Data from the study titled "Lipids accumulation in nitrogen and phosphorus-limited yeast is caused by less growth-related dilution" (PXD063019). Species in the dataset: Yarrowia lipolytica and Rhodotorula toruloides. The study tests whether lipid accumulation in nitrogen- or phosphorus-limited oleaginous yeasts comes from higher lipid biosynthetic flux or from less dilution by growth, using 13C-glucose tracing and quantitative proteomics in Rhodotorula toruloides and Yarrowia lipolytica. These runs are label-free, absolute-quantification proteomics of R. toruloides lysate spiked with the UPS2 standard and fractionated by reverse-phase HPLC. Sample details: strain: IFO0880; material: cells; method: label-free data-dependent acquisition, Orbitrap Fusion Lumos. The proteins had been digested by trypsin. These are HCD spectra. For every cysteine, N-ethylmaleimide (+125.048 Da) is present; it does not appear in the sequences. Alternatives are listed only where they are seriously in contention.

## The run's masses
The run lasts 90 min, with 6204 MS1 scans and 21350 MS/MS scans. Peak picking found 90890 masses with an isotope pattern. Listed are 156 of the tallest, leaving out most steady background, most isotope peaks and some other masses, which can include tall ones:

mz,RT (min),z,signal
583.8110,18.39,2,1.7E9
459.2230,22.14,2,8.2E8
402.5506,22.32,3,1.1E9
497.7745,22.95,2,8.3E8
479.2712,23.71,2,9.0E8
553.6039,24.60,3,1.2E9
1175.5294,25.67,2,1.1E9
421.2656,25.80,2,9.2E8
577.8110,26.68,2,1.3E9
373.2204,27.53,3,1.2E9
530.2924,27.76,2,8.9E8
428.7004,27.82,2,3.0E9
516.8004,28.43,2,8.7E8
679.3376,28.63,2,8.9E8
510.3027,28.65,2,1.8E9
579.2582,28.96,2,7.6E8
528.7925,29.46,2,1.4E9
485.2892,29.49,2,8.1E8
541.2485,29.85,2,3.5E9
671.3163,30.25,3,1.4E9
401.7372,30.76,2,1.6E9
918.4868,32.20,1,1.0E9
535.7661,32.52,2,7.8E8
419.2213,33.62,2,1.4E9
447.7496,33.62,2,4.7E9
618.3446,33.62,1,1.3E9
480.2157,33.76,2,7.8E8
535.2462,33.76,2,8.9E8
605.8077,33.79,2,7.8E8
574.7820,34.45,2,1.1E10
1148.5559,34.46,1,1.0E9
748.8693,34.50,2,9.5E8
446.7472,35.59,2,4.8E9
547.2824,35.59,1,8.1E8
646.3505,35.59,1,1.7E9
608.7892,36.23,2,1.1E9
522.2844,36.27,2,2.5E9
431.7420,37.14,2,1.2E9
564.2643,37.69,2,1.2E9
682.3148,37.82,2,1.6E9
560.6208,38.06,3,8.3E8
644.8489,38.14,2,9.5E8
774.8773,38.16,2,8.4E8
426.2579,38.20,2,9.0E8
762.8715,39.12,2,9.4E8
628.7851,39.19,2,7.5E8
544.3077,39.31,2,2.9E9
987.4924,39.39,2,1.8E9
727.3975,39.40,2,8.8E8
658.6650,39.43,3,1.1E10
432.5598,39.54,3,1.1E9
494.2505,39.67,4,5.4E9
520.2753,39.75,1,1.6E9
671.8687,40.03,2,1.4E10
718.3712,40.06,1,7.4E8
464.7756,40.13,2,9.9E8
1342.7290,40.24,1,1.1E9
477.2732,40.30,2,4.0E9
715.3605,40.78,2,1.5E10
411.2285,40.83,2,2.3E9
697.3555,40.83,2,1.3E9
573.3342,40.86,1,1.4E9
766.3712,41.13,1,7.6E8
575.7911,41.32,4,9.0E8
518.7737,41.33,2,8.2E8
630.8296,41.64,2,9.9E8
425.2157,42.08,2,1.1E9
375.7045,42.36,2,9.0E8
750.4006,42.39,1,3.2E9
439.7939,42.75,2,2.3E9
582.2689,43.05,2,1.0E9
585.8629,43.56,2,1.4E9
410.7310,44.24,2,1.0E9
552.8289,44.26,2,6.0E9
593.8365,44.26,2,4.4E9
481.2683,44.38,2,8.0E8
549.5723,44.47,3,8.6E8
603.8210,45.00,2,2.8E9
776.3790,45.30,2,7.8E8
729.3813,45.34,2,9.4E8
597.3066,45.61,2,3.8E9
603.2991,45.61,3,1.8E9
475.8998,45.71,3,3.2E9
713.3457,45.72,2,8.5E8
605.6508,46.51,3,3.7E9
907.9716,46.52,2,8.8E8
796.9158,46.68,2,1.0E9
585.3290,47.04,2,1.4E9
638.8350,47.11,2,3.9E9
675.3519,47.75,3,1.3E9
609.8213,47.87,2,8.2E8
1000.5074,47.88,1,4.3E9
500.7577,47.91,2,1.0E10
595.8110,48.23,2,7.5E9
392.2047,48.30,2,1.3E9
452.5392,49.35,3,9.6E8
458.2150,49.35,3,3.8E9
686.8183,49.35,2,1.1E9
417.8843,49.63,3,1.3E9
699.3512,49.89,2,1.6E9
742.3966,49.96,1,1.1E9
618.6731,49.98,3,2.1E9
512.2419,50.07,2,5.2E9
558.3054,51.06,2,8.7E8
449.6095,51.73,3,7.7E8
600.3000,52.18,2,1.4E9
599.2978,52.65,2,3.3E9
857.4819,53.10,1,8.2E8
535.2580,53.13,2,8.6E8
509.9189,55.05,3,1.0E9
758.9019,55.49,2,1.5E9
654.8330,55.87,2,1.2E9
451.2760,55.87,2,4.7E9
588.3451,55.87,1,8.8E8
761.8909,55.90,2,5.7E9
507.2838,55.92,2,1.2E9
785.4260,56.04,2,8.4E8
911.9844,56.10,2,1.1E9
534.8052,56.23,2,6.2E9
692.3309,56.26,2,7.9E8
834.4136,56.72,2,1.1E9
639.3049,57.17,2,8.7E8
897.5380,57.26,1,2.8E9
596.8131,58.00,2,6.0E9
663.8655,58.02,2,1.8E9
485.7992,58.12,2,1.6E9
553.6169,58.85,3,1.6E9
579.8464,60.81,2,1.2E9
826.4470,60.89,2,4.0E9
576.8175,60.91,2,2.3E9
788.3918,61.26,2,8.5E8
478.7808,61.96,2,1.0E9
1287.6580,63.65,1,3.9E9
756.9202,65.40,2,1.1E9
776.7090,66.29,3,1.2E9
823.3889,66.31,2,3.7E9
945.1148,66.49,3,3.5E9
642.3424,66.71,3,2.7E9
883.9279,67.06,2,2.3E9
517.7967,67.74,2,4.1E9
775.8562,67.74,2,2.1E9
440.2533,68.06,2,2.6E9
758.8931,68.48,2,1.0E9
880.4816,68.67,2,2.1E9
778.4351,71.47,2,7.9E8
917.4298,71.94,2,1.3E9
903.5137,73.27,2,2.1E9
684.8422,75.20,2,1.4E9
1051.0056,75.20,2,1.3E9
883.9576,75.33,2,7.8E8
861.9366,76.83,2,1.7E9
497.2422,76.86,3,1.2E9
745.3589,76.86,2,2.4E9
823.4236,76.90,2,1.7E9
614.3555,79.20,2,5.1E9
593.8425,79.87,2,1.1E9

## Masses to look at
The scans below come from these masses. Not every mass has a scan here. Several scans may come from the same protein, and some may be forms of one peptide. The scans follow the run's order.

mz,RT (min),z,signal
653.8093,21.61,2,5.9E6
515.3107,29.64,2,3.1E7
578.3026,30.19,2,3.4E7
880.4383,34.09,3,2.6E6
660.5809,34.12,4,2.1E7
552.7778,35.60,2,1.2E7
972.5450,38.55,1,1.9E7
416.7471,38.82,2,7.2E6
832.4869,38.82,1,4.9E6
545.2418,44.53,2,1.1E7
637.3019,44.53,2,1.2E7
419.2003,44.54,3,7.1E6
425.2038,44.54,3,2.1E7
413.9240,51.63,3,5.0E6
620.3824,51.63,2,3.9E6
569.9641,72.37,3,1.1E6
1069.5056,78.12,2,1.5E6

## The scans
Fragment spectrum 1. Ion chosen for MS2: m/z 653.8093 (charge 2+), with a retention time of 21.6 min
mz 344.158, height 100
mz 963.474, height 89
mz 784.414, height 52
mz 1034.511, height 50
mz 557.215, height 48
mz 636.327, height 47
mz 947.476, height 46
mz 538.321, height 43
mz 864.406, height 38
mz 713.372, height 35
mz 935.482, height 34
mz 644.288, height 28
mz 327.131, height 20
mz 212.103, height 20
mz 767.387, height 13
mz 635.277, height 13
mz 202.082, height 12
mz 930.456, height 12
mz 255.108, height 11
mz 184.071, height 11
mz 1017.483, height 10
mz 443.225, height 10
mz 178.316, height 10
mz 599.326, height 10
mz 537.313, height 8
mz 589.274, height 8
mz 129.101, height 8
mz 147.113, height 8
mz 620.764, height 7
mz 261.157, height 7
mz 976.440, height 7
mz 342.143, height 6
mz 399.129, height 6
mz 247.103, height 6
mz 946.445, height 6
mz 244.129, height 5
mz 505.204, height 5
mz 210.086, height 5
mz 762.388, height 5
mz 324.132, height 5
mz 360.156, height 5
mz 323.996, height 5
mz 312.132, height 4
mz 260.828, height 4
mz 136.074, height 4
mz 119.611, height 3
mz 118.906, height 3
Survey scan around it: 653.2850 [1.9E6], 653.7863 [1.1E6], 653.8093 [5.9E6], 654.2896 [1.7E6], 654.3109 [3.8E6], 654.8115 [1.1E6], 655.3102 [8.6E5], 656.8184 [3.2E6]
Interpreted peaks:
imm(Y) 136.074
b3-H2O 184.071
b3 202.082
int(PN) 212.103
y2 247.103
b4-H2O 255.108
y3-NH3 327.131
b5-H2O 342.143
y3 344.158
b5 360.156
y4 443.225
b6-H2O 505.204
y5 599.326
y6 713.372
y7-NH3 767.387
y7 784.414
b9 864.406
y8-NH3 930.456
a10 935.482
b10-NH3 946.445
y8 947.476
b10 963.474
y9-NH3 1017.483
y9 1034.511
Assignment: GGSASYANRVPNN
Confidence in the match: 99%
Runners-up: n/a

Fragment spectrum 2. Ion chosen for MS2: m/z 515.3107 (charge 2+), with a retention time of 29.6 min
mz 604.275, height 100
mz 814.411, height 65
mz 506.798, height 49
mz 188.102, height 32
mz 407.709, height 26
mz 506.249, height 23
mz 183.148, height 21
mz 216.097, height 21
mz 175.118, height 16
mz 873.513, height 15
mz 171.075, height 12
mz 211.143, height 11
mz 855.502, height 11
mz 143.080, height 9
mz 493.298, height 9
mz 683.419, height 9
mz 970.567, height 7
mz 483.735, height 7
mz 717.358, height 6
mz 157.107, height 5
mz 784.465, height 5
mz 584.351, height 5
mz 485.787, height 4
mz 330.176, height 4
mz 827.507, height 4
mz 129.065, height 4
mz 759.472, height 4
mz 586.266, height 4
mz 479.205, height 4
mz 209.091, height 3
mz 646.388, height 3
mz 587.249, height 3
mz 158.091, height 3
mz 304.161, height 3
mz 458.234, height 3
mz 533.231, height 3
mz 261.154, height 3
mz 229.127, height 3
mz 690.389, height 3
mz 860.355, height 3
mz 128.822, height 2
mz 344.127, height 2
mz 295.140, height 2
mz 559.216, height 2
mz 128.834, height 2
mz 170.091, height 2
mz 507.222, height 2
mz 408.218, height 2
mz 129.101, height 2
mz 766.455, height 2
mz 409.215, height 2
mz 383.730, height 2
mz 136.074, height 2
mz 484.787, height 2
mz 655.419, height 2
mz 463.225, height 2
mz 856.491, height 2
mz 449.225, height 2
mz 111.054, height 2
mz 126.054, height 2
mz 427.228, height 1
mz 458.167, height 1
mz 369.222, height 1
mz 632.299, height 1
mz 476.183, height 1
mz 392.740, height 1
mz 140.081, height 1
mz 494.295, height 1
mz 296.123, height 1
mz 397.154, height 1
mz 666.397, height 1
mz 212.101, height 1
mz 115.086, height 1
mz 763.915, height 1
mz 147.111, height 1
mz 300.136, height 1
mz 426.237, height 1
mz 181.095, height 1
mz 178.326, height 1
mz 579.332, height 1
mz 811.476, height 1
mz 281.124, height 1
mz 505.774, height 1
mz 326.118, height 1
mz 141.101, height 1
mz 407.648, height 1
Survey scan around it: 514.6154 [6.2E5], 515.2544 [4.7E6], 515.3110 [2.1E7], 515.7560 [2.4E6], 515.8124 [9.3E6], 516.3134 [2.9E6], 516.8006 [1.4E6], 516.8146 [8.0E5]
Interpreted peaks:
y1-H2O 157.107
y1-NH3 158.091
y1 175.118
y2-NH3 229.127
y3-NH3 330.176
b7-H2O 2+ 383.730
b7 2+ 392.740
p-NH3 2+ 506.798
b5 584.351
y6 646.388
a6 655.419
b6-NH3 666.397
b6 683.419
y7 759.472
b7-H2O 766.455
b7 784.465
a8 827.507
b8 855.502
y8-NH3 856.491
y8 873.513
Assignment: RNISLVTAR
Confidence in the match: 99%
Runners-up: n/a
Looks chimeric with: APCVGGDER, 2+, precursor 514.73. Ions: y2 304.161, b3 397.154, y5 533.231, y6 632.299, y7 860.355

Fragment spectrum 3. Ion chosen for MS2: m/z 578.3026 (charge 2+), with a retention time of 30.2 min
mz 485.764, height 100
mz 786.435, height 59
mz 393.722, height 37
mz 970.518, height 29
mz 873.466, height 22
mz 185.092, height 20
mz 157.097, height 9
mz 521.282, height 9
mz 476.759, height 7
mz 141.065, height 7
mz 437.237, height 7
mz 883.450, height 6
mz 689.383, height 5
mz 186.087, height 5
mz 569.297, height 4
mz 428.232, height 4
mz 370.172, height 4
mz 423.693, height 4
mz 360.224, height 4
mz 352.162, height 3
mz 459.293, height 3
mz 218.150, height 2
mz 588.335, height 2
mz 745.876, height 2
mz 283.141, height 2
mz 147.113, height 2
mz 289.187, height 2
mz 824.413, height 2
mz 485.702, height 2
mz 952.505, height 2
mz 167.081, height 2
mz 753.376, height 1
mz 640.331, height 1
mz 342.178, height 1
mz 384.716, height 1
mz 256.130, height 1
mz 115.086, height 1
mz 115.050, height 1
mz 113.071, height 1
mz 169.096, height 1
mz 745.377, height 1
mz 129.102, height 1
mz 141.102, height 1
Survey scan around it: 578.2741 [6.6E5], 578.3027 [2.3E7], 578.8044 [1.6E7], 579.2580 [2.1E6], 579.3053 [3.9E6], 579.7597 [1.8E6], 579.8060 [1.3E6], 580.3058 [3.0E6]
Interpreted peaks:
b2 115.050
y1-H2O 129.102
int(AP-CO) 141.102
y1 147.113
int(PS-CO) 157.097
int(PS-H2O) 167.081
int(AP) 169.096
int(PS) 185.092
b3 186.087
y2 218.150
int(APS) 256.130
b4 283.141
y3 289.187
a5 342.178
b5-H2O 352.162
y4 360.224
b5 370.172
y8-H2O 2+ 384.716
y8 2+ 393.722
y9-H2O 2+ 428.232
y9 2+ 437.237
y5 459.293
y10-H2O 2+ 476.759
y10 2+ 485.764
y11 2+ 521.282
p-H2O 2+ 569.297
y6 588.335
y7 689.383
y8 786.435
y9 873.466
y10-H2O 952.505
y10 970.518
Assignment: GGAPSPTEVAAAK
Confidence in the match: 99%
Runners-up: n/a

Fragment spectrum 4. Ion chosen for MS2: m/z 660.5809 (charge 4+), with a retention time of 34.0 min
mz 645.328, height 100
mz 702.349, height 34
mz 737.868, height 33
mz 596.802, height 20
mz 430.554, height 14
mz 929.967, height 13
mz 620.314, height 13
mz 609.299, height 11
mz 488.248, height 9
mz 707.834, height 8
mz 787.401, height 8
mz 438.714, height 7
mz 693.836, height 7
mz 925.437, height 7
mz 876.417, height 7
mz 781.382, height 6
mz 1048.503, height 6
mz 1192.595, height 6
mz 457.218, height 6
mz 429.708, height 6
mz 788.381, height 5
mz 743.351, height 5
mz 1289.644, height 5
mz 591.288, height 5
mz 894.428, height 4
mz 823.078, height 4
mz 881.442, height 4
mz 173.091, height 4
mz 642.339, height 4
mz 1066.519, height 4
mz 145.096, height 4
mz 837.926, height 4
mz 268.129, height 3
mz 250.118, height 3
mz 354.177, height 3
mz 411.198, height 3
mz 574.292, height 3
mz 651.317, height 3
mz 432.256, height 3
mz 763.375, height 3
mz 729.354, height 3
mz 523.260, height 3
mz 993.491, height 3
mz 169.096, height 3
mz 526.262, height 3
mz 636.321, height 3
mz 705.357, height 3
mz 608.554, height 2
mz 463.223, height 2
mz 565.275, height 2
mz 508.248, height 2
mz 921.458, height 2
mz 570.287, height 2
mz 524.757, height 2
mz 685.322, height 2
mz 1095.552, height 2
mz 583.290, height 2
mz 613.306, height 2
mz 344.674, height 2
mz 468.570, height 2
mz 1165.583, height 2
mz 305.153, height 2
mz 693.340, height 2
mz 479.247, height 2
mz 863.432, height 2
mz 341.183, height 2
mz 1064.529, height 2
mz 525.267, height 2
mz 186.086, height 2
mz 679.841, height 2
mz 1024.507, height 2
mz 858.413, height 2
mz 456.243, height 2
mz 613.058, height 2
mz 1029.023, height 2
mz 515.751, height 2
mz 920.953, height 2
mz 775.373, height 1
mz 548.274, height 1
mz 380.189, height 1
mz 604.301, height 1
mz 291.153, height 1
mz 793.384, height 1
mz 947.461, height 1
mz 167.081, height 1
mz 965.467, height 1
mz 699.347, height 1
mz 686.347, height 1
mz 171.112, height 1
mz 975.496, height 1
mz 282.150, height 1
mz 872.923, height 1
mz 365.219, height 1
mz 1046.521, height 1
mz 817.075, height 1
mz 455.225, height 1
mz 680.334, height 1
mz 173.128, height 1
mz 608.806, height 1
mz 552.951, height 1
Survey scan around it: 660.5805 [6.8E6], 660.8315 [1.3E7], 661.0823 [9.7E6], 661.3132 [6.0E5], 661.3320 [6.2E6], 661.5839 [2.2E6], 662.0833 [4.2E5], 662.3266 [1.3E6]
Interpreted peaks:
a2 145.096
int(AP) 169.096
int(VA) 171.112
b2 173.091
int(AN) 186.086
b4 341.183
int(PAGGA) 354.177
int(PPAV) 365.219
b5-H2O 380.189
int(PAGGAG) 411.198
y12 3+ 430.554
b6 455.225
int(PSTVA) 456.243
y8 2+ 463.223
y13 3+ 468.570
b7-H2O 508.248
y5 523.260
y15 3+ 525.267
b7 526.262
y10 2+ 548.274
b8-H2O 565.275
int(PSTVAN) 570.287
y11 2+ 596.802
y18 3+ 620.314
y12 2+ 645.328
y6 651.317
b9 680.334
y20 3+ 686.347
y13-NH3 2+ 693.836
y13 2+ 702.349
y21 3+ 705.357
y14-NH3 2+ 729.354
y14 2+ 737.868
b10-H2O 763.375
b10 781.382
y15 2+ 787.401
y7 788.381
y26 3+ 823.078
y16 2+ 837.926
y17-NH3 2+ 872.923
y17 2+ 881.442
y18-NH3 2+ 921.458
y8 925.437
y18 2+ 929.967
b12-H2O 947.461
b12 965.467
y9 1024.507
y20 2+ 1029.023
b13-H2O 1048.503
b13 1066.519
y10 1095.552
b14 1165.583
y11 1192.595
y12 1289.644
Assignment: TAPAGGAGPTPSTVANPPAVHHQYGAGR
Confidence in the match: 99%
Runners-up: n/a

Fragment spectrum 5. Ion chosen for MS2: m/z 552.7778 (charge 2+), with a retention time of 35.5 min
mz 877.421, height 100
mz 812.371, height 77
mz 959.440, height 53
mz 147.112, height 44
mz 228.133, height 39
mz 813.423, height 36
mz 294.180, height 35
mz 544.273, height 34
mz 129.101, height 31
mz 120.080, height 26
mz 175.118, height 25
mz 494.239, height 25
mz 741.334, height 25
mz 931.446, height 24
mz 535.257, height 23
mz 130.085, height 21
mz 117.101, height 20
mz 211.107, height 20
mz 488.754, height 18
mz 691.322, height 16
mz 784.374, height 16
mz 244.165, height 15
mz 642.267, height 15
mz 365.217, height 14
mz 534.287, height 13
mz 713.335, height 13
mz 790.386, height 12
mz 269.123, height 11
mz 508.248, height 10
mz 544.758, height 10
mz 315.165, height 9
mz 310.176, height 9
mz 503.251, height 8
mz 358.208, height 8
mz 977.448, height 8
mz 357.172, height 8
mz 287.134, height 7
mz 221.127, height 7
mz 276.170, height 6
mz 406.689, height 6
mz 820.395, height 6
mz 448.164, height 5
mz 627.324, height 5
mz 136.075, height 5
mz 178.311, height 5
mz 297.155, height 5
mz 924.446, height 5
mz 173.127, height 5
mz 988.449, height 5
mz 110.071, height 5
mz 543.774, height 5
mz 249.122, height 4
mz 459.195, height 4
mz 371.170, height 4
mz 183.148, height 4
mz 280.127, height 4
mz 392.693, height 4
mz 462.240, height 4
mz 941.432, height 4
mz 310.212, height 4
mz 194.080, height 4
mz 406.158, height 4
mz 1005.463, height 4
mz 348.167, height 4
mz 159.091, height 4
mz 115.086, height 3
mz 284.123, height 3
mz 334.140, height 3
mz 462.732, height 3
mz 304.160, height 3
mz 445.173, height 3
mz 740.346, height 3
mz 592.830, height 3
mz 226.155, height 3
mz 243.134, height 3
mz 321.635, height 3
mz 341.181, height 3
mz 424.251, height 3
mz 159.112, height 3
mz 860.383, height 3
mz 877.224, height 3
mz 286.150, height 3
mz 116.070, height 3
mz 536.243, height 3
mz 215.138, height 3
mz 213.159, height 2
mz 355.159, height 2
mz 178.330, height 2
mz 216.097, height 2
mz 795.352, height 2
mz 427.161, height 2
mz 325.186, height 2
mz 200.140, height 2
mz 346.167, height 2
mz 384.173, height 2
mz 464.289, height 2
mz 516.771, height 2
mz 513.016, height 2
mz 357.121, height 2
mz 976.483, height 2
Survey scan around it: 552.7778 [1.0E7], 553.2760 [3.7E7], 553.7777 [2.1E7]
Interpreted peaks:
y1-H2O 129.101
y1-NH3 130.085
y1 147.112
imm(W) 159.091
a2 200.140
b2-NH3 211.107
y2-H2O 226.155
b2 228.133
y2 244.165
b3-H2O 297.155
b3 315.165
int(SVM[Oxidation]) 334.140
y3-NH3 341.181
y5 2+ 346.167
y3 358.208
int(M[Oxidation]WN) 448.164
y8-H2O 2+ 494.239
y8 2+ 503.251
p-H2O 2+ 543.774
p-NH3 2+ 544.273
y5-CH4SO 627.324
y5 691.322
y6 790.386
y7-CH4SO 813.423
y7-NH3 860.383
y7 877.421
b8-NH3 941.432
y8-NH3 988.449
y8 1005.463
Assignment: VQSVM[Oxidation]WNPK
Confidence in the match: 99%
Runners-up: n/a
Looks chimeric with: ERCQVAFK, 2+, precursor 553.28. Ions: b2 286.150, y2 294.180, y3 365.217, b4 642.267, b5 741.334, b6 812.371, y6 820.395, b7 959.440

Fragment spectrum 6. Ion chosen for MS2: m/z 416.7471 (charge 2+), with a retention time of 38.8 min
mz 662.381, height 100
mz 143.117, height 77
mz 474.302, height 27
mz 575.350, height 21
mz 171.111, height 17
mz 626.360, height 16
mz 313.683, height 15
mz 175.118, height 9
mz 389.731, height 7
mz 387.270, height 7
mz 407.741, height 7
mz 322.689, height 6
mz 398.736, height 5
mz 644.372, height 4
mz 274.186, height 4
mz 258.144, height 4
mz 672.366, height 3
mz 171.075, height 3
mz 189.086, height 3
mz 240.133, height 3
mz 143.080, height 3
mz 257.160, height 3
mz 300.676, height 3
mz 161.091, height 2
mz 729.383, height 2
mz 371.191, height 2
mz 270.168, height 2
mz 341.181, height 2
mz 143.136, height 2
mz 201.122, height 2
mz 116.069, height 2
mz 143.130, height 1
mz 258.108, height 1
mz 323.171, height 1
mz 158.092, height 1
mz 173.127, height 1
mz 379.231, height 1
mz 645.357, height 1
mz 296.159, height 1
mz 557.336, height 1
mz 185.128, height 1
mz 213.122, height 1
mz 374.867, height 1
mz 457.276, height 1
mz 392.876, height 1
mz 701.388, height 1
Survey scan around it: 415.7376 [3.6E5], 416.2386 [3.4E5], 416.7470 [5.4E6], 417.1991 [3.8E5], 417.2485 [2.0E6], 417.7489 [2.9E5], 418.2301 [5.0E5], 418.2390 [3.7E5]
Interpreted peaks:
a2 143.117
y1-NH3 158.092
int(ST-CO) 161.091
int(ST-H2O) 171.075
b2 171.111
int(LS-CO) 173.127
y1 175.118
int(ST) 189.086
int(LS) 201.122
b3-H2O 240.133
y2-NH3 257.160
b3 258.144
y2 274.186
y6-H2O 2+ 322.689
b4-H2O 341.181
y7-H2O 2+ 379.231
y3 387.270
p-H2O 2+ 407.741
y4-NH3 457.276
y4 474.302
y5-H2O 557.336
y5 575.350
y6-H2O 644.372
y6-NH3 645.357
y6 662.381
Assignment: GLSTSLVR
Confidence in the match: 95%
Runners-up: n/a

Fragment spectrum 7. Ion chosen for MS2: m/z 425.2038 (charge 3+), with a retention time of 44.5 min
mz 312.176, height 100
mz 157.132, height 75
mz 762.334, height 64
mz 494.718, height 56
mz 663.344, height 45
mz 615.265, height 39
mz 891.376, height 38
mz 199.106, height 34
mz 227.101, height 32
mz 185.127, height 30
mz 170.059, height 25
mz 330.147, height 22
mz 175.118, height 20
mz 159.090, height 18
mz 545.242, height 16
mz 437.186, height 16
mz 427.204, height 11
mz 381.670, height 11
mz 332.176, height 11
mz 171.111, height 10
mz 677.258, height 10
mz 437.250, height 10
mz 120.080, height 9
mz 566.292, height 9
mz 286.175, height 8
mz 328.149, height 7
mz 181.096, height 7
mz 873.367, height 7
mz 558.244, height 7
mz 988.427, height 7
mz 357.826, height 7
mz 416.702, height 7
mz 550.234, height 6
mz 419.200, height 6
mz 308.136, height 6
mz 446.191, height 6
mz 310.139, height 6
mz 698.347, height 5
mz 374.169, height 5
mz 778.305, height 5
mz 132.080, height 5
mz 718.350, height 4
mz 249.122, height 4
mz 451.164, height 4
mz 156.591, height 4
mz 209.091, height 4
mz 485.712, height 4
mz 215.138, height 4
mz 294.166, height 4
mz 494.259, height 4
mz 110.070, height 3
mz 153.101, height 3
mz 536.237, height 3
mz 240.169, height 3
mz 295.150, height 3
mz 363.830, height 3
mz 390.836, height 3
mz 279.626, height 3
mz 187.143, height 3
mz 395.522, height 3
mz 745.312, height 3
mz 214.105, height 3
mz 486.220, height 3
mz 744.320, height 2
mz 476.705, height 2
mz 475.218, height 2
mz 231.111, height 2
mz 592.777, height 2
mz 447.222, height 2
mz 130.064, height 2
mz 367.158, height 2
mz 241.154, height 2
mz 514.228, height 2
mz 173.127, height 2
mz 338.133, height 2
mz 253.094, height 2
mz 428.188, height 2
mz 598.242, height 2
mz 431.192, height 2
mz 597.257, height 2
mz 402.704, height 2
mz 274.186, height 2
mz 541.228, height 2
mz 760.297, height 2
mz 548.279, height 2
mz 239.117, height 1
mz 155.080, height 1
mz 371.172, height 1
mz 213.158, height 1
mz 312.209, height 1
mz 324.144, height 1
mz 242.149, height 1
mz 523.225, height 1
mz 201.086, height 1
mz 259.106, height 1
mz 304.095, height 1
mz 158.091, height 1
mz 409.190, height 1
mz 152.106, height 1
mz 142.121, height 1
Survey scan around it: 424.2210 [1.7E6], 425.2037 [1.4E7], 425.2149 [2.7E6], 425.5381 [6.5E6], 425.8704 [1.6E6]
Interpreted peaks:
imm(H) 110.070
imm(F) 120.080
y2 2+ 156.591
a2 157.132
y1-NH3 158.091
int(TP-CO) 171.111
y1 175.118
int(TP-H2O) 181.096
b2 185.127
int(LT-CO) 187.143
int(TP) 199.106
int(PE-H2O) 209.091
y3 2+ 214.105
int(LT) 215.138
int(PE) 227.101
int(DH) 253.094
y4 2+ 279.626
b3 286.175
y2-H2O 294.166
y2-NH3 295.150
int(GMD) 304.095
y5 2+ 308.136
int(TPE-H2O) 310.139
y2 312.176
int(TPE) 328.149
y8 3+ 330.147
y9 3+ 363.830
int(PEF) 374.169
y6 2+ 381.670
y3-H2O 409.190
p-H2O 3+ 419.200
y3 427.204
int(PEFG) 431.192
y7-H2O 2+ 437.186
y7 2+ 446.191
int(FGMD) 451.164
int(TPEF) 475.218
y8-H2O 2+ 485.712
b5-H2O 494.259
y8 2+ 494.718
y9-H2O 2+ 536.237
y9 2+ 545.242
y4 558.244
y10-H2O 2+ 592.777
y5-H2O 597.257
y5-NH3 598.242
y5 615.265
int(PEFGMD) 677.258
b7-H2O 698.347
y6-H2O 744.320
y6-NH3 745.312
y6 762.334
y7-H2O 873.367
y7 891.376
y8 988.427
Assignment: ALTPEFGMDHR
Confidence in the match: 99%
Runners-up: n/a

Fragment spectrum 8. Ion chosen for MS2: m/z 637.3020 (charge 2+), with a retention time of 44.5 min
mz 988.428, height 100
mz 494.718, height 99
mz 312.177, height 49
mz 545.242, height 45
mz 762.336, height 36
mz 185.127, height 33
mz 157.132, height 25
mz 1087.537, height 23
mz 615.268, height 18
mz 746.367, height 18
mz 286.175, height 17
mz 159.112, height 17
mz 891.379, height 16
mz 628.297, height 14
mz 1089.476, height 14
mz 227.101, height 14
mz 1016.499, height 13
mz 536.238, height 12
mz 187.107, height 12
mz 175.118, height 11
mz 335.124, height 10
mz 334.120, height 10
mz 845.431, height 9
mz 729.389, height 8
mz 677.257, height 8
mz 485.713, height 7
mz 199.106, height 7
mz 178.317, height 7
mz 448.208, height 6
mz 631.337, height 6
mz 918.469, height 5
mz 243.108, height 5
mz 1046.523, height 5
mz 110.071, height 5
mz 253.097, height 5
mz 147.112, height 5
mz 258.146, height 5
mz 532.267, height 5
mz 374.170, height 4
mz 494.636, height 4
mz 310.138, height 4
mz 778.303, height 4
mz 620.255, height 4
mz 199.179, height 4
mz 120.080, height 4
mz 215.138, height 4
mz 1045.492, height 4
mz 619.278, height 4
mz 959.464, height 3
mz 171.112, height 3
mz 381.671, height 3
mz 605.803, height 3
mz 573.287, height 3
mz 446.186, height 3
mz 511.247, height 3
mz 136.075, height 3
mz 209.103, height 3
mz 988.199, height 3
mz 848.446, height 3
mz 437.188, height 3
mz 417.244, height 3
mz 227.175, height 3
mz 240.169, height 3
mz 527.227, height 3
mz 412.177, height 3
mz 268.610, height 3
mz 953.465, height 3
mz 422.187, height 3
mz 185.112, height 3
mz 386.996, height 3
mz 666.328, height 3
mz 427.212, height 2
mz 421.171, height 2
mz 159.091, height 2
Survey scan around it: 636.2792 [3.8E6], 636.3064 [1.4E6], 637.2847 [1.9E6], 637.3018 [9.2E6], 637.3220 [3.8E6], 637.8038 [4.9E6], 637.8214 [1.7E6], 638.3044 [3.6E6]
Same neutral mass as scan 7, at another charge and at about the same time. Shared peaks include scan 7's y5, y6, y6 2+, y7, y7 2+, y8, y8 2+ and y9 2+.
Interpreted peaks:
imm(H) 110.071
imm(F) 120.080
a2 157.132
int(TP-CO) 171.112
y1 175.118
b2 185.127
int(TP) 199.106
int(LT) 215.138
int(PE) 227.101
b3 286.175
y2 312.177
int(PEF) 374.170
y6 2+ 381.671
y7-H2O 2+ 437.188
y7 2+ 446.186
y8-H2O 2+ 485.713
y8 2+ 494.718
y9-H2O 2+ 536.238
y9 2+ 545.242
y5 615.268
p-H2O 2+ 628.297
int(PEFGMD) 677.257
y6 762.336
y7 891.379
y8 988.428
y9 1089.476
Assignment: ALTPEFGMDHR
Confidence in the match: 99%
Runners-up: n/a

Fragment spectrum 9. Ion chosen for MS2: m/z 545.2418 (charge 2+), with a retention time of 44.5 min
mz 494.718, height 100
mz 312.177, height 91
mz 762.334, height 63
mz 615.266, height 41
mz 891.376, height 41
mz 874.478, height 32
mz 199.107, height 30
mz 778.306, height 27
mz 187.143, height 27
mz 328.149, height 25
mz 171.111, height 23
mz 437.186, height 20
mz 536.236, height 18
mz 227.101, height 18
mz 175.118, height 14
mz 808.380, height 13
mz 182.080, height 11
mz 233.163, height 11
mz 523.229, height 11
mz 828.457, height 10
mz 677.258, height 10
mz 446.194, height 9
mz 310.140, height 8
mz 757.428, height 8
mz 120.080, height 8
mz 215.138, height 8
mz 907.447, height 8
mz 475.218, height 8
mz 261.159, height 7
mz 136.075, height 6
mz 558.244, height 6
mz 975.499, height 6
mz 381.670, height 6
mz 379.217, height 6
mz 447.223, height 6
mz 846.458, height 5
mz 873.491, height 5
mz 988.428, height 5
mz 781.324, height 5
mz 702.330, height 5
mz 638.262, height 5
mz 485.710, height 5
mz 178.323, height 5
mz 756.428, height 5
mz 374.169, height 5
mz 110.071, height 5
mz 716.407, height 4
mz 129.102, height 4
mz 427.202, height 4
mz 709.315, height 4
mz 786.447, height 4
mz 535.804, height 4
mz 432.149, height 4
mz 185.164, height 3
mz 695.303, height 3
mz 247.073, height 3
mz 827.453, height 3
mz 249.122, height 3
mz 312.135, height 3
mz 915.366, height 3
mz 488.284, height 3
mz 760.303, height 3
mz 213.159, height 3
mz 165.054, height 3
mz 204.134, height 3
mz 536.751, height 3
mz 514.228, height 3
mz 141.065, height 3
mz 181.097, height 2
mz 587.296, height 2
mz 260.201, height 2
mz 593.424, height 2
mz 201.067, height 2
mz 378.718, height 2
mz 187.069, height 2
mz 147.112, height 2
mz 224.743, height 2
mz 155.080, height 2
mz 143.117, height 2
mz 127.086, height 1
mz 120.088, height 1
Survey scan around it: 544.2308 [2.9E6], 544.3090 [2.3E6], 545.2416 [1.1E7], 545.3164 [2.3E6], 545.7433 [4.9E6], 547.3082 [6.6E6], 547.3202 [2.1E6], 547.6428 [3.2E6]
Against scan 8, the neutral mass is about 184.12 Da lighter. The two peak together, so the shorter may have broken off the longer in the ion source. Shared peaks include scan 8's y2, y5, y6, y6 2+, y7, y7 2+, y8 and y8 2+.
Interpreted peaks:
imm(H) 110.071
imm(F) 120.080
a2 171.111
y1 175.118
b2-H2O 181.097
b2 199.107
int(PE) 227.101
int(MD) 247.073
b3-H2O 310.140
y2 312.177
b3 328.149
int(PEF) 374.169
y6 2+ 381.670
y3 427.202
y7-H2O 2+ 437.186
y7 2+ 446.194
a4 447.223
b4 475.218
y8-H2O 2+ 485.710
y8 2+ 494.718
b5-H2O 514.228
p-H2O 2+ 536.236
y4 558.244
y5 615.266
int(PEFGMD) 677.258
y6 762.334
b7 778.306
y7 891.376
b8 915.366
y8 988.428
Assignment: TPEFGMDHR
Confidence in the match: 99%
Runners-up: n/a

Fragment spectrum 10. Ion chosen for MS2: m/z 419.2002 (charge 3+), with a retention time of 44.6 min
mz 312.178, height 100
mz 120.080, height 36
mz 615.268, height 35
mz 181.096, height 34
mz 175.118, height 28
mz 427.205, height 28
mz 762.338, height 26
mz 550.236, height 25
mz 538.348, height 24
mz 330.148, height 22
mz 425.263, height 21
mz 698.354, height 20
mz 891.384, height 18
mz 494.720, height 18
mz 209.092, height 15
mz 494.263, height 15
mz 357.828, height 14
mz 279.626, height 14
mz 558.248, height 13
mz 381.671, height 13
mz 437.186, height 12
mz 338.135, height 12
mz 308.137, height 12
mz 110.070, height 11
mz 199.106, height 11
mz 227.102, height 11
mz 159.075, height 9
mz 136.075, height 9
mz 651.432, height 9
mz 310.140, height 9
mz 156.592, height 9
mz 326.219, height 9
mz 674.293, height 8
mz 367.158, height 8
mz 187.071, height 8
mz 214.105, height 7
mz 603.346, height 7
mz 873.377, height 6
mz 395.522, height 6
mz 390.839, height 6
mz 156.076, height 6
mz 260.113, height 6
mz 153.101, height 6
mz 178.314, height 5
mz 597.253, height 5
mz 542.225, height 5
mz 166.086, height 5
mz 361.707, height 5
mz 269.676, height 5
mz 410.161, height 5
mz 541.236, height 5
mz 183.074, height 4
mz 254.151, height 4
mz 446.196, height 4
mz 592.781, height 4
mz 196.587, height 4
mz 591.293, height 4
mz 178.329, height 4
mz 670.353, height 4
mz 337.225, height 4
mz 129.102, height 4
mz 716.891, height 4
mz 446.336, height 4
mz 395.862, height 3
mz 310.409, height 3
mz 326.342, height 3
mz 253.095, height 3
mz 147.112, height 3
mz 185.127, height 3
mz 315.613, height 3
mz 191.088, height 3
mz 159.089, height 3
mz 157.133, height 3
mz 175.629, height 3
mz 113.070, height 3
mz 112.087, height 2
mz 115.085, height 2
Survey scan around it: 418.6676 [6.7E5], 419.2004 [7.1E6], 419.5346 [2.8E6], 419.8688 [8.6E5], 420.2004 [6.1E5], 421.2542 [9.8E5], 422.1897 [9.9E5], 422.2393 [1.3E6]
Against scan 8, the neutral mass is about 18.01 Da lighter. Shared peaks include scan 8's y1, y2, y5, y6, y6 2+, y7, y7 2+ and y8 2+.
Interpreted peaks:
imm(H) 110.070
imm(R-NH3) 112.087
imm(F) 120.080
int(T[Dehydrated]P-CO) 153.101
y2 2+ 156.592
a2 157.133
y1 175.118
int(T[Dehydrated]P) 181.096
b2 185.127
int(PE-CO) 199.106
int(PE-H2O) 209.092
y3 2+ 214.105
int(PE) 227.102
int(DH) 253.095
y4 2+ 279.626
y5 2+ 308.137
int(T[Dehydrated]PE) 310.140
y2 312.178
y8 3+ 330.148
y9 3+ 357.828
y6 2+ 381.671
y10 3+ 395.522
y3 427.205
y7-H2O 2+ 437.186
y7 2+ 446.196
b5 494.263
y8 2+ 494.720
b10 2+ 541.236
y4 558.248
y10 2+ 592.781
y5-H2O 597.253
y5 615.268
a7 670.353
b7 698.354
y6 762.338
y7-H2O 873.377
y7 891.384
Assignment: ALT[Dehydrated]PEFGMDHR
Confidence in the match: 90%
Runners-up: n/a

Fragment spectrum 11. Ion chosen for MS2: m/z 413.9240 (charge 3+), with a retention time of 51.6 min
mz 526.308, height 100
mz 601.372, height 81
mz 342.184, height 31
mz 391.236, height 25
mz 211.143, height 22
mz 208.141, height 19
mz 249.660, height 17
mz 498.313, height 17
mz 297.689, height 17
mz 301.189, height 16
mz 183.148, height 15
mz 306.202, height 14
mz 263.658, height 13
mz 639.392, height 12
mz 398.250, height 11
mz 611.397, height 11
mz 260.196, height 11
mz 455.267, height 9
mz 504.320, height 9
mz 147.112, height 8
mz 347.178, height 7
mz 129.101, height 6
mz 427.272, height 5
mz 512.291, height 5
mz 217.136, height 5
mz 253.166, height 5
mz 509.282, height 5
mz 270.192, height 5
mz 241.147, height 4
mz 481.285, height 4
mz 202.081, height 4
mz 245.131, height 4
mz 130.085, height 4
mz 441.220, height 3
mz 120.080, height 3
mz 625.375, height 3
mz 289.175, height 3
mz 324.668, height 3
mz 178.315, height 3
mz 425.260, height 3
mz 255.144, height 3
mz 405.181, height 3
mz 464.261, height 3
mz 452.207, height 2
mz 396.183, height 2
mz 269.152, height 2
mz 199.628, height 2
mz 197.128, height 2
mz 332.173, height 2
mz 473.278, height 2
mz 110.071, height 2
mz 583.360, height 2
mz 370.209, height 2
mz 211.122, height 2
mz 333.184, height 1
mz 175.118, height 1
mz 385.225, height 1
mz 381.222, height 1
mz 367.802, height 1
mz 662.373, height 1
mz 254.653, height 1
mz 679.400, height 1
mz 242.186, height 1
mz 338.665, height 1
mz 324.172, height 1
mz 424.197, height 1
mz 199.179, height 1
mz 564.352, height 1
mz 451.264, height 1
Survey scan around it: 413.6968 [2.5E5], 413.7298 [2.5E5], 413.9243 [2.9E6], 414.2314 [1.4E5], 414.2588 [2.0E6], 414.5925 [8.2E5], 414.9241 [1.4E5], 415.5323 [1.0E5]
Interpreted peaks:
y1-H2O 129.101
y1-NH3 130.085
y1 147.112
int(IP-CO) 183.148
b3 2+ 199.628
int(IP) 211.143
int(IM-CO) 217.136
y2-H2O 242.186
int(IM) 245.131
b2-NH3 253.166
b4-H2O 2+ 254.653
b4-NH3 2+ 255.144
y2 260.196
b4 2+ 263.658
b2 270.192
y5 2+ 301.189
int(PIM) 342.184
int(QQI) 370.209
b3-NH3 381.222
y3 391.236
b3 398.250
int(IPIM) 455.267
a4 498.313
y4 504.320
b4-NH3 509.282
b4 526.308
y5 601.372
a5 611.397
b5 639.392
Assignment: IRQQIPIMLK
Confidence in the match: 99%
Runners-up: n/a

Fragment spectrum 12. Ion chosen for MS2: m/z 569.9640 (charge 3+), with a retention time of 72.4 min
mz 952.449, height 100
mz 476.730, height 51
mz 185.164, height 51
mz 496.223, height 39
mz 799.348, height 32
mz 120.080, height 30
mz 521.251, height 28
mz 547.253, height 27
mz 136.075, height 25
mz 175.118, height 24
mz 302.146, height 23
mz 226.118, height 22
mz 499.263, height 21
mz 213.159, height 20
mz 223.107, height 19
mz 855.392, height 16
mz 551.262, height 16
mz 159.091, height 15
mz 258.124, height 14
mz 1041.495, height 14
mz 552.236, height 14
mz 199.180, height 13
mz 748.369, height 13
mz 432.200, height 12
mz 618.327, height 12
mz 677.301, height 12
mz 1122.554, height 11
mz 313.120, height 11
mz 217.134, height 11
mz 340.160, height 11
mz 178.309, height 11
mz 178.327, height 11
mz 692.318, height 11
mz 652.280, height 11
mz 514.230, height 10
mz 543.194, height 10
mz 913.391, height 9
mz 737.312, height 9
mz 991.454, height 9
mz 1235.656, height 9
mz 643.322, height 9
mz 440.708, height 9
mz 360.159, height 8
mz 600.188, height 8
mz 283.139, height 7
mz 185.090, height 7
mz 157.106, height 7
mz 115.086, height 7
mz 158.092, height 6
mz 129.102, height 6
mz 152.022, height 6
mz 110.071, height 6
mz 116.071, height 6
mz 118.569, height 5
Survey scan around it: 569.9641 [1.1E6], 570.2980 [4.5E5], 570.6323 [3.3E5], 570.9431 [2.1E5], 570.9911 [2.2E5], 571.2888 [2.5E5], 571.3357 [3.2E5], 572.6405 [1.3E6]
Interpreted peaks:
imm(H) 110.071
y1-H2O 129.102
a2 185.164
b2 213.159
int(VEM) 360.159
y8 2+ 476.730
y11 2+ 618.327
y5 643.322
y13 2+ 748.369
y7 855.392
y8 952.449
y10 1122.554
y11 1235.656
Assignment: IVEMLGLPPDHMLDK
Confidence in the match: 90%
Runners-up: n/a

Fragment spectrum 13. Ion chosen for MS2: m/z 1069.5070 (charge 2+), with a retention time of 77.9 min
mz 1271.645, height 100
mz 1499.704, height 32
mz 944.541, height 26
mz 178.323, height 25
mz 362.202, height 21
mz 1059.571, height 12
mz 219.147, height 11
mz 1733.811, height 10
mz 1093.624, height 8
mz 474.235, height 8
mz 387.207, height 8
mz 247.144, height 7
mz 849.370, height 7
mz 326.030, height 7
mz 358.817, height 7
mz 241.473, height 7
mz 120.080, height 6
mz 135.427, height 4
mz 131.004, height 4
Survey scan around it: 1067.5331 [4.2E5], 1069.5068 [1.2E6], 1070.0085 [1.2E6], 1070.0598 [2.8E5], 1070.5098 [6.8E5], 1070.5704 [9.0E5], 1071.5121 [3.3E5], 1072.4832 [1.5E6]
Interpreted peaks:
imm(F) 120.080
a2 219.147
b2 247.144
y4 362.202
b5-H2O 474.235
y10 944.541
y11 1059.571
y13 1271.645
y14 1499.704
y16 1733.811
Assignment: VFSASFCPDDPTTLAVAGSK
Confidence in the match: 90%
Runners-up: n/a

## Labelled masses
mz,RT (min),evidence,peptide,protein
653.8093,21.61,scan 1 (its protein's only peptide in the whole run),GGSASYANRVPNN,Uncharacterized protein (A0A0K3CGG7) (rests on one peptide)
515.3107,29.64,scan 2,RNISLVTAR,BY PROTMAP: gi|342320437|gb|EGU12377.1| Transducin family protein/WD-40 repeat family protein [Rhodotorula glutinis ATCC 204091] (A0A0K3CLM5)
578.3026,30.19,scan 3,GGAPSPTEVAAAK,BY PROTMAP: gi|472586790|gb|EMS24309.1| protein kinase Yak1 [Rhodosporidium toruloides NP11] gi|647398203|emb|CDR41875.1| RHTO0S06e07360g1_1 [Rhodosporidium toruloides] (A0A0K3CBZ9)
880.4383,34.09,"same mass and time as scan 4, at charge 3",TAPAGGAGPTPSTVANPPAVHHQYGAGR,BY PROTMAP: gi|472586790|gb|EMS24309.1| protein kinase Yak1 [Rhodosporidium toruloides NP11] gi|647398203|emb|CDR41875.1| RHTO0S06e07360g1_1 [Rhodosporidium toruloides] (A0A0K3CBZ9)
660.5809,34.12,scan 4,TAPAGGAGPTPSTVANPPAVHHQYGAGR,BY PROTMAP: gi|472586790|gb|EMS24309.1| protein kinase Yak1 [Rhodosporidium toruloides NP11] gi|647398203|emb|CDR41875.1| RHTO0S06e07360g1_1 [Rhodosporidium toruloides] (A0A0K3CBZ9)
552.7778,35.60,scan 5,VQSVM[Oxidation]WNPK,BY PROTMAP: gi|342320437|gb|EGU12377.1| Transducin family protein/WD-40 repeat family protein [Rhodotorula glutinis ATCC 204091] (A0A0K3CLM5)
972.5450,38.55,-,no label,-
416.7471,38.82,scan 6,GLSTSLVR,BY PROTMAP: gi|472586790|gb|EMS24309.1| protein kinase Yak1 [Rhodosporidium toruloides NP11] gi|647398203|emb|CDR41875.1| RHTO0S06e07360g1_1 [Rhodosporidium toruloides] (A0A0K3CBZ9)
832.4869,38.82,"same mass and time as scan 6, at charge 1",GLSTSLVR,BY PROTMAP: gi|472586790|gb|EMS24309.1| protein kinase Yak1 [Rhodosporidium toruloides NP11] gi|647398203|emb|CDR41875.1| RHTO0S06e07360g1_1 [Rhodosporidium toruloides] (A0A0K3CBZ9)
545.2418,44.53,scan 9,TPEFGMDHR,BY PROTMAP: gi|342319080|gb|EGU11031.1| putative Microtubule-associated protein [Rhodotorula glutinis ATCC 204091] (A0A0K3CAH9)
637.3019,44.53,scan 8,ALTPEFGMDHR,BY PROTMAP: gi|342319080|gb|EGU11031.1| putative Microtubule-associated protein [Rhodotorula glutinis ATCC 204091] (A0A0K3CAH9)
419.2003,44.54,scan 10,ALT[Dehydrated]PEFGMDHR,BY PROTMAP: gi|342319080|gb|EGU11031.1| putative Microtubule-associated protein [Rhodotorula glutinis ATCC 204091] (A0A0K3CAH9)
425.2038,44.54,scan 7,ALTPEFGMDHR,BY PROTMAP: gi|342319080|gb|EGU11031.1| putative Microtubule-associated protein [Rhodotorula glutinis ATCC 204091] (A0A0K3CAH9)
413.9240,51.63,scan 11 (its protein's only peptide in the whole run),IRQQIPIMLK,ABC1 family-domain containing protein (A0A2S9ZZD9) (rests on one peptide)
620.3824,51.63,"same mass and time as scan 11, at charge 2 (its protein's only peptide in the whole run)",IRQQIPIMLK,ABC1 family-domain containing protein (A0A2S9ZZD9) (rests on one peptide)
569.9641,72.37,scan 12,IVEMLGLPPDHMLDK,BY PROTMAP: gi|472586790|gb|EMS24309.1| protein kinase Yak1 [Rhodosporidium toruloides NP11] gi|647398203|emb|CDR41875.1| RHTO0S06e07360g1_1 [Rhodosporidium toruloides] (A0A0K3CBZ9)
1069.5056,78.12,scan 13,VFSASFCPDDPTTLAVAGSK,BY PROTMAP: gi|342320437|gb|EGU12377.1| Transducin family protein/WD-40 repeat family protein [Rhodotorula glutinis ATCC 204091] (A0A0K3CLM5)

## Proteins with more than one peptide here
- Scans 2, 5 and 13: 3 peptides of BY PROTMAP: gi|342320437|gb|EGU12377.1| Transducin family protein/WD-40 repeat family protein [Rhodotorula glutinis ATCC 204091] (FGENESH: predicted gene_7.357, A0A0K3CLM5). These scans cover residues 746-754, 878-886 and 893-912 of its 964 residues.
- Scans 3, 4, 6 and 12: 4 peptides of BY PROTMAP: gi|472586790|gb|EMS24309.1| protein kinase Yak1 [Rhodosporidium toruloides NP11] gi|647398203|emb|CDR41875.1| RHTO0S06e07360g1_1 [Rhodosporidium toruloides] (FGENESH: predicted gene_3.474, A0A0K3CBZ9). These scans cover residues 668-675, 783-797, 921-933 and 1039-1066 of its 1353 residues.
- Scans 7, 8, 9 and 10: 2 peptides of BY PROTMAP: gi|342319080|gb|EGU11031.1| putative Microtubule-associated protein [Rhodotorula glutinis ATCC 204091] (FGENESH: predicted gene_3.180, A0A0K3CAH9). These scans cover residues 569-579 of its 1171 residues.